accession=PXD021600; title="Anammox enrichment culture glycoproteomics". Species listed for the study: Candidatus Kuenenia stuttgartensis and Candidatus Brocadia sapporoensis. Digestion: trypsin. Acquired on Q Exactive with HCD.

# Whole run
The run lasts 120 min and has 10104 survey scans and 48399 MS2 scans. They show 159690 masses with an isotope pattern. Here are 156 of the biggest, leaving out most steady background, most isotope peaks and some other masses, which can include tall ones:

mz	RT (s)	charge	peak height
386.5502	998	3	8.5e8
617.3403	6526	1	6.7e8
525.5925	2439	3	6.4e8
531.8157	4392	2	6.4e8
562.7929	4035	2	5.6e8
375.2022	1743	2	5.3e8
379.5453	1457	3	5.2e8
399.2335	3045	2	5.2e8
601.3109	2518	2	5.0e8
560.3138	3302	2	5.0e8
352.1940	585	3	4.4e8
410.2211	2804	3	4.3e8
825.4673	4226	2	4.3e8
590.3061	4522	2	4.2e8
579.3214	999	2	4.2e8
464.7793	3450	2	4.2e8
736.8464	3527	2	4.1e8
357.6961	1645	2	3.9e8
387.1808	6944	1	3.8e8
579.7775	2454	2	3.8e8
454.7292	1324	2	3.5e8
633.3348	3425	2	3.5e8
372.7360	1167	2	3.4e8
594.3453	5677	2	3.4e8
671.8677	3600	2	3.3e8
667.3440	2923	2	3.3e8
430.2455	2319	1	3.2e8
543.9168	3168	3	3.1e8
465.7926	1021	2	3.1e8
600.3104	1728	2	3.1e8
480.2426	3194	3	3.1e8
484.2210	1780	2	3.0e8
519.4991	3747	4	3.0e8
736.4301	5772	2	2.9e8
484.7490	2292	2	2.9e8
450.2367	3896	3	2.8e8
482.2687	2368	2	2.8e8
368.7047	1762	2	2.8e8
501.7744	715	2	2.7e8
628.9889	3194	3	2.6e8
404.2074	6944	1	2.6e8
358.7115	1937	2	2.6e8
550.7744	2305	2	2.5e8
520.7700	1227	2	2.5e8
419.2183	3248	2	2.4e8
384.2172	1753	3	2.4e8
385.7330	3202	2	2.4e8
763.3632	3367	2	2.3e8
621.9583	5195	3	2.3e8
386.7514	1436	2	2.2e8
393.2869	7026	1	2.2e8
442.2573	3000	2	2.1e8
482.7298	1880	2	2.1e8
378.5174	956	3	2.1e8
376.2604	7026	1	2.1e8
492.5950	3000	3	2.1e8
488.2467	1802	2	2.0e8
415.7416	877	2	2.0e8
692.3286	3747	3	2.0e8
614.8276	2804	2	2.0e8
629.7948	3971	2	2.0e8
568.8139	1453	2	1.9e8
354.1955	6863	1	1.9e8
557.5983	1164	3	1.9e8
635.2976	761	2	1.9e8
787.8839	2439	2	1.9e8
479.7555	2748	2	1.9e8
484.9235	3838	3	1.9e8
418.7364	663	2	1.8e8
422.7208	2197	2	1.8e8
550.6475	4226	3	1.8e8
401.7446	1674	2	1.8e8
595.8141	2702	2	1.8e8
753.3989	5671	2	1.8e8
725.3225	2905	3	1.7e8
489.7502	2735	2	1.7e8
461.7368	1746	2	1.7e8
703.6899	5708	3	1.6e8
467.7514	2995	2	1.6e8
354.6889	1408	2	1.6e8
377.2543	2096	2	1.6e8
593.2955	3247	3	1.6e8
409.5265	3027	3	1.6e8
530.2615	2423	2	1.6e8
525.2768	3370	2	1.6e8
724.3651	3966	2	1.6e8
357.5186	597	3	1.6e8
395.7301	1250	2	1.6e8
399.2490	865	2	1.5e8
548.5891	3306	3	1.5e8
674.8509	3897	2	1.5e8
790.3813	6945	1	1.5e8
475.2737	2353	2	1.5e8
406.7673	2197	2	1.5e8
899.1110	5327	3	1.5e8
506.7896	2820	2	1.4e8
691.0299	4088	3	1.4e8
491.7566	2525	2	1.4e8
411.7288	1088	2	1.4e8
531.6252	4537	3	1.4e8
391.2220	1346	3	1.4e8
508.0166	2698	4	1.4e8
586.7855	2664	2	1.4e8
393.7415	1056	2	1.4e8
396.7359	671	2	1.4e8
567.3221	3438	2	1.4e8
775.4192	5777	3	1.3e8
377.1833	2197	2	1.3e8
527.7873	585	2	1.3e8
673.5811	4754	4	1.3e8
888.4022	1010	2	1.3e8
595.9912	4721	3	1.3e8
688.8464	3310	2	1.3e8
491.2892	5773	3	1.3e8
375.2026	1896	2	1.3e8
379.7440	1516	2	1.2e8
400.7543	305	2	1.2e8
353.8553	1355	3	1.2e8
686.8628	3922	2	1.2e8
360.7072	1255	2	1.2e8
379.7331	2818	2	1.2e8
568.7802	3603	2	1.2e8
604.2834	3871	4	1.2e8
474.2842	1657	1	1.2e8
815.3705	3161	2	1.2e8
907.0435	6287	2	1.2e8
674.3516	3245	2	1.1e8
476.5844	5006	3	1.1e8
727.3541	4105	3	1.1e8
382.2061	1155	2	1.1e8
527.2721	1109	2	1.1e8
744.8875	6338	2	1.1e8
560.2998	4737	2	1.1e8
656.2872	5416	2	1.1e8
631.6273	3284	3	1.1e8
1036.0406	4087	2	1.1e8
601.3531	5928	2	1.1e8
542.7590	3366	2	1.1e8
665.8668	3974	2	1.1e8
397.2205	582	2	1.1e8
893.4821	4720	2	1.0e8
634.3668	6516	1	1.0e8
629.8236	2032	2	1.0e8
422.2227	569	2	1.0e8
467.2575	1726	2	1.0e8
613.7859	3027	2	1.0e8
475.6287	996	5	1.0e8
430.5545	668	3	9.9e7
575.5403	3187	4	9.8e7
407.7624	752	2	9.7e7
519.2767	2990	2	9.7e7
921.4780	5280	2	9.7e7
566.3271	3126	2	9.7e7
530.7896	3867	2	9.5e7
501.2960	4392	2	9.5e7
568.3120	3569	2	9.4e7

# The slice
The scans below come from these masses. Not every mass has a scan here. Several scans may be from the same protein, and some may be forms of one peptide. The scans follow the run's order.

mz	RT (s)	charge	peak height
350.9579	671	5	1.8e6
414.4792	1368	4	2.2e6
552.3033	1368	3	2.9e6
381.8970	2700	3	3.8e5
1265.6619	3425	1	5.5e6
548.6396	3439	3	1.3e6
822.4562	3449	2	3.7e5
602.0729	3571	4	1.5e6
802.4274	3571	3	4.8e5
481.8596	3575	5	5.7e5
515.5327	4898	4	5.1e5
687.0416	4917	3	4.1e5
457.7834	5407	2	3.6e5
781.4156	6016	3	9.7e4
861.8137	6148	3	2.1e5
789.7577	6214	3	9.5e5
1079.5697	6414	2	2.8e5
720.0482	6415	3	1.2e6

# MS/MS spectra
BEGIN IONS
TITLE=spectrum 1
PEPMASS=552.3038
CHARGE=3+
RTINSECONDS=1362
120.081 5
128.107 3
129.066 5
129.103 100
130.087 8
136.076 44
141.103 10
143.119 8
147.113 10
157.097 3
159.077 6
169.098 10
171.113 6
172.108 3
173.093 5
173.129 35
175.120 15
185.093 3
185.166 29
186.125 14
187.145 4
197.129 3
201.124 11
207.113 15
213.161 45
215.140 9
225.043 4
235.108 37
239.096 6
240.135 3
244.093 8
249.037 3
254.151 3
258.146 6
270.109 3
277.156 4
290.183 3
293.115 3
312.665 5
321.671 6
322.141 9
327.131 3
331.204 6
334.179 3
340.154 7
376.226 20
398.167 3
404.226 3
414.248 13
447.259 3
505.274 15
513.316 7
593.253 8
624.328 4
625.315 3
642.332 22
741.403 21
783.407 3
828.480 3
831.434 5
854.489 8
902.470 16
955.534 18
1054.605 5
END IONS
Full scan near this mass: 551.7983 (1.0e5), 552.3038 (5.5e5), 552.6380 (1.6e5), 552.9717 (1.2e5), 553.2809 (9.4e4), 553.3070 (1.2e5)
Fragment annotation:
b2-NH3 169.098
y1 175.120
b2 186.125
int. GAD 244.093
y5-H2O++ 312.665
y5++ 321.671
y3 404.226
y4 505.274
y5-H2O 624.328
y5 642.332
y6 741.403
b9-H2O 783.407
y7 854.489
y8 955.534
y9 1054.605
Potential peptides:
1. GKGADATVTIVHTQTR (0.99)
Protein: Bifunctional protein FolD (folD, Q1Q648, Kuenenia stuttgartiensis)

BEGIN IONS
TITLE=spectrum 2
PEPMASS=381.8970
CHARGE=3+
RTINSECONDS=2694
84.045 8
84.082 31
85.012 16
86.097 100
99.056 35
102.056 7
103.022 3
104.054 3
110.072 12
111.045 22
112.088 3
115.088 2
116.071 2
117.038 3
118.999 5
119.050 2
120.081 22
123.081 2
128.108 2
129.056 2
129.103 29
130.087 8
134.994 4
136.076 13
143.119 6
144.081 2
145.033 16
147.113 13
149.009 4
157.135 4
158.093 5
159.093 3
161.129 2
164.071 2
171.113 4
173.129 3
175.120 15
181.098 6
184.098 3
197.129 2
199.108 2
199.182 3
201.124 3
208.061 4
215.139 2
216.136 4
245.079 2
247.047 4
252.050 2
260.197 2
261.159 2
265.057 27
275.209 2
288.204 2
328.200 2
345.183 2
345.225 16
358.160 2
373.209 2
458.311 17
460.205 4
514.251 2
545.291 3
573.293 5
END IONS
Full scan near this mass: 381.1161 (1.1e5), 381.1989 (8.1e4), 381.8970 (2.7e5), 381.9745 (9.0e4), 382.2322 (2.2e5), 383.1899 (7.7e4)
Fragment annotation:
E-H2O immonium 84.045
K-NH3 immonium 84.082
L/I immonium 86.097
E immonium 102.056
R-NH3 immonium 112.088
y1-NH3 158.093
y1 175.120
b2-NH3 199.108
b2 216.136
y2 288.204
y3-NH3 328.200
b3 345.183
y3 345.225
int. EDI 358.160
y4 458.311
b4 460.205
b5 573.293
Potential peptides:
1. SKEDIIIGLR (0.99)
Protein: Uncharacterized protein (KsCSTR_20140, Q1Q2P7, Kuenenia stuttgartiensis)

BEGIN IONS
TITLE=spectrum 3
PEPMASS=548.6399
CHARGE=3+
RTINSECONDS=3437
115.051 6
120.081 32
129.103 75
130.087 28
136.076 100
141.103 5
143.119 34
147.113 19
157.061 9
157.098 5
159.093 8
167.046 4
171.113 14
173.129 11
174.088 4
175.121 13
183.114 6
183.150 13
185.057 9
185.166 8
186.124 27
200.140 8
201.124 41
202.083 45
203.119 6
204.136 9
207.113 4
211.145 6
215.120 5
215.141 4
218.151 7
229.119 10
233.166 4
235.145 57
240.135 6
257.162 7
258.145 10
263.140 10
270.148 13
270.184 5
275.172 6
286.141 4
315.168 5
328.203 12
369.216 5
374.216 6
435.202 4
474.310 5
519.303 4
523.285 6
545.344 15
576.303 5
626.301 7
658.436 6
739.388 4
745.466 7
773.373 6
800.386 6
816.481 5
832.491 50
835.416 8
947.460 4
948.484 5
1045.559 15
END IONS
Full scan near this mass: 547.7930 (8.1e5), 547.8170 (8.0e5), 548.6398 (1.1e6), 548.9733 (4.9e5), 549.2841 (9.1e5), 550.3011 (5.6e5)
Fragment annotation:
y1-H2O 129.103
y1-NH3 130.087
y1 147.113
a2 174.088
b2-NH3 185.057
b2 202.083
y2-H2O 257.162
y2-NH3 258.145
y2 275.172
b3 315.168
y4 519.303
y9++ 523.285
y7 835.416
y9 1045.559
Potential peptides:
1. SNIVGKPIANMMLQK (0.99)
Protein: Bifunctional protein FolD (folD, Q1Q648, Kuenenia stuttgartiensis)

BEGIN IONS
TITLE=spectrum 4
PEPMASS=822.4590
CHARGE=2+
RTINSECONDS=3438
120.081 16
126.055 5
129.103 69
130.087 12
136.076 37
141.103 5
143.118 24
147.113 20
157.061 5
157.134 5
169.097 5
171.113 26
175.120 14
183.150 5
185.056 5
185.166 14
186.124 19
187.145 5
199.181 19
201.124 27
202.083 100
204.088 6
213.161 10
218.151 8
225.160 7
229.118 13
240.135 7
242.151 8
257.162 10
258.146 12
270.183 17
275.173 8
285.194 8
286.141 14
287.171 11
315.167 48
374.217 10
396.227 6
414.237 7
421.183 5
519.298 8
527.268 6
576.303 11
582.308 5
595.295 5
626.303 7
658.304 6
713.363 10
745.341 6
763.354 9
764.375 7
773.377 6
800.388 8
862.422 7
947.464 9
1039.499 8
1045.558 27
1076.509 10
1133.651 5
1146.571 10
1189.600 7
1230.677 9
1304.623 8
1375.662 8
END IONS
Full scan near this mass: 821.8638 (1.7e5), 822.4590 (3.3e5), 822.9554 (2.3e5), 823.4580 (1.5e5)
Same neutral mass as scan 3, at another charge and at about the same time. The peaks in common include that scan's b2, b3, y1, y2, y4 and y9.
Fragment annotation:
y1-H2O 129.103
y1-NH3 130.087
y1 147.113
b2-NH3 185.056
b2 202.083
y2-H2O 257.162
y2-NH3 258.146
int. IVG 270.183
y2 275.173
int. VGK 285.194
a3 287.171
b3 315.167
b4-H2O 396.227
b4 414.237
y4 519.298
int. PIANM 527.268
int. PIANMM 658.304
y6 764.375
y9 1045.558
y11 1230.677
Potential peptides:
1. SNIVGKPIANMMLQK (0.99)
Protein: Bifunctional protein FolD (folD, Q1Q648, Kuenenia stuttgartiensis)

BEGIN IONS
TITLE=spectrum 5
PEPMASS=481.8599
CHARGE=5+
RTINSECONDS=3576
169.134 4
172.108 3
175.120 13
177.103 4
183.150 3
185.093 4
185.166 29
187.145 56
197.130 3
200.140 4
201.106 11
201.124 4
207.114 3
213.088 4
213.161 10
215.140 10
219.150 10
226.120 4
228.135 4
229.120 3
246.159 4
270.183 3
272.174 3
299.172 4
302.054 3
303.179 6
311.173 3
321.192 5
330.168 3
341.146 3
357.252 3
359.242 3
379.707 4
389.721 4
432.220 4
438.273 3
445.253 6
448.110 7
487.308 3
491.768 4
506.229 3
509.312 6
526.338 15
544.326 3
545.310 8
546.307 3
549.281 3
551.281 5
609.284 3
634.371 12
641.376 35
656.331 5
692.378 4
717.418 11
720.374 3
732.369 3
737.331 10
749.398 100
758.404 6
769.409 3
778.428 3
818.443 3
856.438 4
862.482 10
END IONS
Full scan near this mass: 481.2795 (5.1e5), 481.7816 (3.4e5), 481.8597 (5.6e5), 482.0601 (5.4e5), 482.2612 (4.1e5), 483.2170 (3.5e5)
Fragment annotation:
y1 175.120
b4-H2O++ 219.150
int. LNA 299.172
int. PVN 311.173
y6++ 321.192
y7++ 389.721
b4-NH3 438.273
y4 445.253
y9++ 491.768
b5-NH3 509.312
b5 526.338
y5 544.326
y10++ 549.281
y15+++ 551.281
y6 641.376
y12++ 656.331
y13++ 720.374
b14-NH3++ 732.369
y7 778.428
Potential peptides:
1. KVLNAIDPDKDVDGFHPVNVGR (0.99)
Protein: Bifunctional protein FolD (folD, Q1Q648, Kuenenia stuttgartiensis)

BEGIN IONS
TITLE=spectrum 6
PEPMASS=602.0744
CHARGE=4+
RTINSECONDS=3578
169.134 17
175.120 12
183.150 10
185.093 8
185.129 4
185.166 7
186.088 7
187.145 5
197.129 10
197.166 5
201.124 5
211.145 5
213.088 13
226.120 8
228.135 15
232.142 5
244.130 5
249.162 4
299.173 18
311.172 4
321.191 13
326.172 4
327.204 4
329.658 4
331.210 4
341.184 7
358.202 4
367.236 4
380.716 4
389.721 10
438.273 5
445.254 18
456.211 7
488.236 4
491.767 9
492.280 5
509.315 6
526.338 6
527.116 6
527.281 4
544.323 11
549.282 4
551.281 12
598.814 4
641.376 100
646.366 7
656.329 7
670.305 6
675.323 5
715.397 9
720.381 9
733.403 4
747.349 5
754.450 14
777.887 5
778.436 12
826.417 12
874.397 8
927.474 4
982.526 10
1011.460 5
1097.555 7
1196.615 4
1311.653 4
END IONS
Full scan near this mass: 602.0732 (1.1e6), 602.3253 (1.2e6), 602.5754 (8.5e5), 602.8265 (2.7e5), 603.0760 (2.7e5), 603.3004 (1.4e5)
Same neutral mass as scan 5, at another charge and at about the same time. Shared peaks include scan 5's y6++, y7, y7++, y9++, y10++, y12++, y13++ and y15+++.
Fragment annotation:
int. PV-CO 169.134
y1 175.120
int. DP-CO 185.093
int. AI 185.129
int. NA 186.088
int. PV 197.129
b2-NH3 211.145
int. DP 213.088
int. LN 228.135
y2 232.142
int. DK 244.130
int. LNA 299.173
int. PVN 311.172
y6++ 321.191
int. IDP 326.172
int. VLN 327.204
y3 331.210
int. PDK 341.184
y7++ 389.721
b4-NH3 438.273
y4 445.254
int. DPDK 456.211
y9++ 491.767
b5-NH3 509.315
b5 526.338
y5 544.323
y10++ 549.282
y15+++ 551.281
y11++ 598.814
y6 641.376
y12++ 656.329
int. PDKDVD 670.305
y13++ 720.381
b7 754.450
y14++ 777.887
y7 778.436
y15++ 826.417
y9 982.526
y10 1097.555
y11 1196.615
y12 1311.653
Potential peptides:
1. KVLNAIDPDKDVDGFHPVNVGR (0.99)
Protein: Bifunctional protein FolD (folD, Q1Q648, Kuenenia stuttgartiensis)

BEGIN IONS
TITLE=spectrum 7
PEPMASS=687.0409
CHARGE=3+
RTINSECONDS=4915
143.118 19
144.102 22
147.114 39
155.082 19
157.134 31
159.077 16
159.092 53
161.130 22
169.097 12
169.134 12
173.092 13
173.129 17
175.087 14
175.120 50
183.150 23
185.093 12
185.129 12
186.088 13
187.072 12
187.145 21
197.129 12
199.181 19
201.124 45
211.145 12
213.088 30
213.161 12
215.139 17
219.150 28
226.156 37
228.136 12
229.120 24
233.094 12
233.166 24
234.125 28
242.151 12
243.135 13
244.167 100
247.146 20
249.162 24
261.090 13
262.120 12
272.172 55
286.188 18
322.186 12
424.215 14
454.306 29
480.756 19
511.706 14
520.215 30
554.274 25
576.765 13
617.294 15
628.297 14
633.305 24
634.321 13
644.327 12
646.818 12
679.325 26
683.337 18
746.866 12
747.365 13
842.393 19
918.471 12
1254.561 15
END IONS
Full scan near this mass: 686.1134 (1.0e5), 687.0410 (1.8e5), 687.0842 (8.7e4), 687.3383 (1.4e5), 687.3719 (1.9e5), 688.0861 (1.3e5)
Fragment annotation:
y1 147.114
y2-H2O 226.156
y2 244.167
b2-NH3 261.090
y4 454.306
b9-NH3++ 511.706
b9++ 520.215
b10++ 576.765
b11++ 633.305
b13++ 746.866
b13++ iso1 747.365
Potential peptides:
1. YNHDDSIHGILVQLPLPK (0.90)
Protein: Bifunctional protein FolD (folD, Q1Q648, Kuenenia stuttgartiensis)

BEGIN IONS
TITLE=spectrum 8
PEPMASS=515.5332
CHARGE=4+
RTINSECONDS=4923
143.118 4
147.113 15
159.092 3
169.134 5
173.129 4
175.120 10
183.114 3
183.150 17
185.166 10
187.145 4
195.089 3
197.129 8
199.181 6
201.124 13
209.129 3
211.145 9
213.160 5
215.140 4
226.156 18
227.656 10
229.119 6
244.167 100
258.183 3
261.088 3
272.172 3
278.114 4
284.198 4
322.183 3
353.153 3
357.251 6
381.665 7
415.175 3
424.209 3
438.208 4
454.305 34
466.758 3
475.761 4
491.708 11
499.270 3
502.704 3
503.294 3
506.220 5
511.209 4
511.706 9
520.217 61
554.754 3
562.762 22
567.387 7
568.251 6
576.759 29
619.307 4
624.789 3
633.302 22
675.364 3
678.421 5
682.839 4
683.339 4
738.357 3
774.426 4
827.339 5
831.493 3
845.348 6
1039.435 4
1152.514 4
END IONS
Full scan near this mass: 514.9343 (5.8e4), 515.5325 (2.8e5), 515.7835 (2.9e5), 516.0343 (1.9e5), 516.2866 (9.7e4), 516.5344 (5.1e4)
Same neutral mass as scan 7, in a different charge state and at about the same time. Shared peaks include scan 7's b9++, b10++, b11++, y1, y2 and y4.
Fragment annotation:
y1 147.113
int. SI-CO 173.129
int. SI-H2O 183.114
int. LP-CO 183.150
int. LV-CO 185.166
int. HG 195.089
int. SI 201.124
int. LP 211.145
int. LV 213.160
y2-H2O 226.156
y4++ 227.656
y2 244.167
b2-NH3 261.088
b2 278.114
y5++ 284.198
y3 357.251
b3 415.175
y4 454.305
b8++ 491.708
b9-H2O++ 511.209
b9-NH3++ 511.706
b9++ 520.217
y5 567.387
b10-NH3++ 568.251
b10++ 576.759
b11-NH3++ 624.789
b11++ 633.302
y6-NH3 678.421
b12++ 682.839
b12++ iso1 683.339
b13-NH3++ 738.357
b7-H2O 827.339
b7 845.348
b9 1039.435
b10 1152.514
Potential peptides:
1. YNHDDSIHGILVQLPLPK (0.99)
Protein: Bifunctional protein FolD (folD, Q1Q648, Kuenenia stuttgartiensis)

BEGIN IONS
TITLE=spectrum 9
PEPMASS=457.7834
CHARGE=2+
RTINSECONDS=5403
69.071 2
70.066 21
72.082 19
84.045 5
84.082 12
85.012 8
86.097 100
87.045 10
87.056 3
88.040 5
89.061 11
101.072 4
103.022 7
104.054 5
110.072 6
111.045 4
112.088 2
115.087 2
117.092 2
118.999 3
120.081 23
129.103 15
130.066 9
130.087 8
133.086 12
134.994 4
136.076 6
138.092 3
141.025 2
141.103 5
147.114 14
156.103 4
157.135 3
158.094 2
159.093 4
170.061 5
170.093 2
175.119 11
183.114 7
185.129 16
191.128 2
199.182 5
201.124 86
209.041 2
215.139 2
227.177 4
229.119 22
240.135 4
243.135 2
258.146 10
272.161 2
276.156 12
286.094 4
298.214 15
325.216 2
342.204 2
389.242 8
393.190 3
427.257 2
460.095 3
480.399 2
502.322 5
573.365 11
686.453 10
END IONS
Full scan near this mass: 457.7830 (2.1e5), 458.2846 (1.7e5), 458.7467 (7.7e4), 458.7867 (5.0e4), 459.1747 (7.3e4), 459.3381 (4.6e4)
Fragment annotation:
E-H2O immonium 84.045
K-NH3 immonium 84.082
L/I immonium 86.097
a1 88.040
y1-H2O 129.103
y1-NH3 130.087
y1 147.114
int. LA-CO 157.135
int. LA 185.129
int. LL-CO 199.182
a2 201.124
int. IE-CO 215.139
int. LL 227.177
b2 229.119
int. IE 243.135
y2-H2O 258.146
y2 276.156
int. LLA 298.214
b3 342.204
y3 389.242
int. ALIE 427.257
y4 502.322
y5 573.365
y6 686.453
Potential peptides:
1. DLLALIEK (0.99)
Protein: Bifunctional protein FolD (folD, Q1Q648, Kuenenia stuttgartiensis)

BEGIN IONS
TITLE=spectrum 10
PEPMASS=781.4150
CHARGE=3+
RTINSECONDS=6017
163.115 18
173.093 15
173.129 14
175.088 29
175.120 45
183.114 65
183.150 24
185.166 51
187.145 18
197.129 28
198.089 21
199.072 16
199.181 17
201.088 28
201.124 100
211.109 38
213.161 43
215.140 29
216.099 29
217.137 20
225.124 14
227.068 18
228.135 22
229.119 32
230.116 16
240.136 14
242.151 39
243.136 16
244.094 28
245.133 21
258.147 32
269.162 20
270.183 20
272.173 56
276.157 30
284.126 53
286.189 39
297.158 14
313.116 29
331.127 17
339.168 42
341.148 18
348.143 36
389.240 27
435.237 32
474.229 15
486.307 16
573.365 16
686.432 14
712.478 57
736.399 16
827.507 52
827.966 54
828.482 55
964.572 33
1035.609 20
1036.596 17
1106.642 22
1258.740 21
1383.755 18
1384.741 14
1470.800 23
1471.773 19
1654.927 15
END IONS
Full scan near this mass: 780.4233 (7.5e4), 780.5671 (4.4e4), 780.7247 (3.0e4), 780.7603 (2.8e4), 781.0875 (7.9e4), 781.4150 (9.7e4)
Fragment annotation:
a2 201.124
b2-H2O 211.109
b2 229.119
y2-H2O 258.147
y2 276.157
int. PAD 284.126
int. QPA 297.158
int. QDS-H2O 313.116
int. QDS 331.127
b3-H2O 339.168
y3 389.240
y5 573.365
y6 686.432
y15++ 827.966
y11 1258.740
y15 1654.927
Potential peptides:
1. EVQDSQPADISEKDLLALIEK as its M+1 isotope (0.90)
Protein: Bifunctional protein FolD (folD, Q1Q648, Kuenenia stuttgartiensis)

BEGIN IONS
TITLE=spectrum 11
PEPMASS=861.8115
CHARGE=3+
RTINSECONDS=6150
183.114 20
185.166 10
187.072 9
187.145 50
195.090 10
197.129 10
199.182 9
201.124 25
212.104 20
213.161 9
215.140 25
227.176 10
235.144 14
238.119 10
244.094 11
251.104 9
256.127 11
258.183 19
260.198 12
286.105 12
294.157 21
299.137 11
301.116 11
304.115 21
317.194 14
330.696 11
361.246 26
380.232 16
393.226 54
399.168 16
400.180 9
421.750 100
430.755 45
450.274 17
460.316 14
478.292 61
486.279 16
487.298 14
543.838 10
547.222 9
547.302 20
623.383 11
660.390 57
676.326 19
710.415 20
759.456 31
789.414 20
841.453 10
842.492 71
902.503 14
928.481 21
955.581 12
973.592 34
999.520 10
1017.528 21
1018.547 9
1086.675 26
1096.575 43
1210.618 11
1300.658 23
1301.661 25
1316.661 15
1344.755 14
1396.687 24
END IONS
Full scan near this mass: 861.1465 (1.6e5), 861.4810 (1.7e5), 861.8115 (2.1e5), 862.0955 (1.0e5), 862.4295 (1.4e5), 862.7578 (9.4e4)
Fragment annotation:
int. VT-H2O 183.114
int. LV-CO 185.166
int. GE 187.072
int. TI-CO 187.145
b2 195.090
int. VP 197.129
int. IL-CO 199.182
int. VT 201.124
int. NP 212.104
int. LV 213.161
int. TI 215.140
int. IL 227.176
int. EN 244.094
int. SY 251.104
y2 260.198
b3 294.157
int. GEN 301.116
b7++ 330.696
y3 361.246
b8++ 380.232
b4 393.226
b9-H2O++ 421.750
b9++ 430.755
y4 460.316
b10-H2O++ 478.292
b10++ 487.298
b11++ 543.838
b6 547.302
y5 623.383
b7 660.390
y6 710.415
b8 759.456
y7 841.453
b9-H2O 842.492
y8 928.481
b10-H2O 955.581
b10 973.592
y9 999.520
b11 1086.675
y10 1096.575
y11 1210.618
y13 1396.687
Potential peptides:
1. HGVVPGLVTILVGENPASMSYVTLK as its M+2 isotope (0.99)
Protein: Bifunctional protein FolD (folD, Q1Q648, Kuenenia stuttgartiensis)

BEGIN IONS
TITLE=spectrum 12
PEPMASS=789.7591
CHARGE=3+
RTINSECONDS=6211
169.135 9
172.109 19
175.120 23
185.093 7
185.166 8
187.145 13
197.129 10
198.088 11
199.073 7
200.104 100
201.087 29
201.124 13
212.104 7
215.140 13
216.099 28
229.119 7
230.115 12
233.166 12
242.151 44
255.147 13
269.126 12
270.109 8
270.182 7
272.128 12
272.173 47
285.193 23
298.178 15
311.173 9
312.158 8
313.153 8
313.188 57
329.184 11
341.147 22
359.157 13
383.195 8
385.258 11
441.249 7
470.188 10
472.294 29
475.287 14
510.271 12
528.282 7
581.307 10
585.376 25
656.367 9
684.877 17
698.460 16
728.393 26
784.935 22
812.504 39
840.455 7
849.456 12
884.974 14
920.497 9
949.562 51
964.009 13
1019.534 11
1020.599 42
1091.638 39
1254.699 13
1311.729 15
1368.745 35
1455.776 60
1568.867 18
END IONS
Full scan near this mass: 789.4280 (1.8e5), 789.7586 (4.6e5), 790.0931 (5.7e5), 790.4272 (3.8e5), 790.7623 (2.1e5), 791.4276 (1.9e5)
Fragment annotation: none made
Potential peptides: unidentified

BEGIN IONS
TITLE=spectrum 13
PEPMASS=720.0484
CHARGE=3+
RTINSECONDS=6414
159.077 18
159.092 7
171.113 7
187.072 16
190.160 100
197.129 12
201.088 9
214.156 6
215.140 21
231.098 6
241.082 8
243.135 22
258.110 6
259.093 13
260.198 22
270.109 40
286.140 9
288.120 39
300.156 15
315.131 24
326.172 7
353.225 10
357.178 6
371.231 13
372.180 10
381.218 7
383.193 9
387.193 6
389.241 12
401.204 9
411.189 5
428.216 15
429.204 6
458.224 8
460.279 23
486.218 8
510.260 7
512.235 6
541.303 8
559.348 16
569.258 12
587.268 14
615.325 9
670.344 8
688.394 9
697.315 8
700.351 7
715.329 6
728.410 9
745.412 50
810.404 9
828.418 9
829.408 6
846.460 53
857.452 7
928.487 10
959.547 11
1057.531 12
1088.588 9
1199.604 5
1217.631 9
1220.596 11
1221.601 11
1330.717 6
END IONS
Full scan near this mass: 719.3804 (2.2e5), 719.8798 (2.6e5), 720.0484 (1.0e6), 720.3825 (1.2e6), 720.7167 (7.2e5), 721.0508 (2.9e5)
Fragment annotation:
b2 159.077
int. IG 171.113
int. GE 187.072
int. IT-H2O 197.129
int. AE 201.088
int. IT 215.140
int. TE 231.098
int. EE-H2O 241.082
int. EI 243.135
int. EQ 258.110
int. EE 259.093
y2 260.198
b3-H2O 270.109
int. GEV 286.140
b3 288.120
int. EIG 300.156
int. GEQ 315.131
int. GEVA 357.178
y3-H2O 371.231
int. LEE 372.180
b4-H2O 383.193
y3 389.241
b4 401.204
int. IGEQ 428.216
b5 458.224
y4 460.279
y5 559.348
b6-H2O 569.258
b6 587.268
y6 688.394
b7-H2O 697.315
b7 715.329
y7 745.412
b8-H2O 810.404
b8 828.418
y8 846.460
y9 959.547
y10 1088.588
y11 1217.631
y12 1330.717
Potential peptides:
1. GTEIGEQILEEITGEVAEIK (0.99)
Protein: Bifunctional protein FolD (folD, Q1Q648, Kuenenia stuttgartiensis)

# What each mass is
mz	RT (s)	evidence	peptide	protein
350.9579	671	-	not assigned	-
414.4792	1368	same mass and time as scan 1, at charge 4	GKGADATVTIVHTQTR	folD
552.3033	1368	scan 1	GKGADATVTIVHTQTR	folD
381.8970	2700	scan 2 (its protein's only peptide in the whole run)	SKEDIIIGLR	Uncharacterized protein (Q1Q2P7) (rests on one peptide)
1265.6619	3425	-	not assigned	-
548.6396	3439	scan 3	SNIVGKPIANMMLQK	folD
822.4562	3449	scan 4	SNIVGKPIANMMLQK	folD
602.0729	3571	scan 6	KVLNAIDPDKDVDGFHPVNVGR	folD
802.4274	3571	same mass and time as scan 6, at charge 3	KVLNAIDPDKDVDGFHPVNVGR	folD
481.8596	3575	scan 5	KVLNAIDPDKDVDGFHPVNVGR	folD
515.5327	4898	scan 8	YNHDDSIHGILVQLPLPK	folD
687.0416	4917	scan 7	YNHDDSIHGILVQLPLPK	folD
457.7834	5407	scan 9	DLLALIEK	folD
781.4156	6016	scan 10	EVQDSQPADISEKDLLALIEK as its M+1 isotope	folD
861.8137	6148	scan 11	HGVVPGLVTILVGENPASMSYVTLK as its M+2 isotope	folD
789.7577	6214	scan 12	not assigned	-
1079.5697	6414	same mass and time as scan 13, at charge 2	GTEIGEQILEEITGEVAEIK	folD
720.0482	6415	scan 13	GTEIGEQILEEITGEVAEIK	folD

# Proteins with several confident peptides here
- Scans 1, 3, 4, 5, 6, 7, 8, 9, 10, 11 and 13: 8 peptides of Bifunctional protein FolD (folD, Q1Q648, Kuenenia stuttgartiensis). These scans cover residues 8-27, 30-54, 65-103, 109-130 and 170-200 of its 303 residues.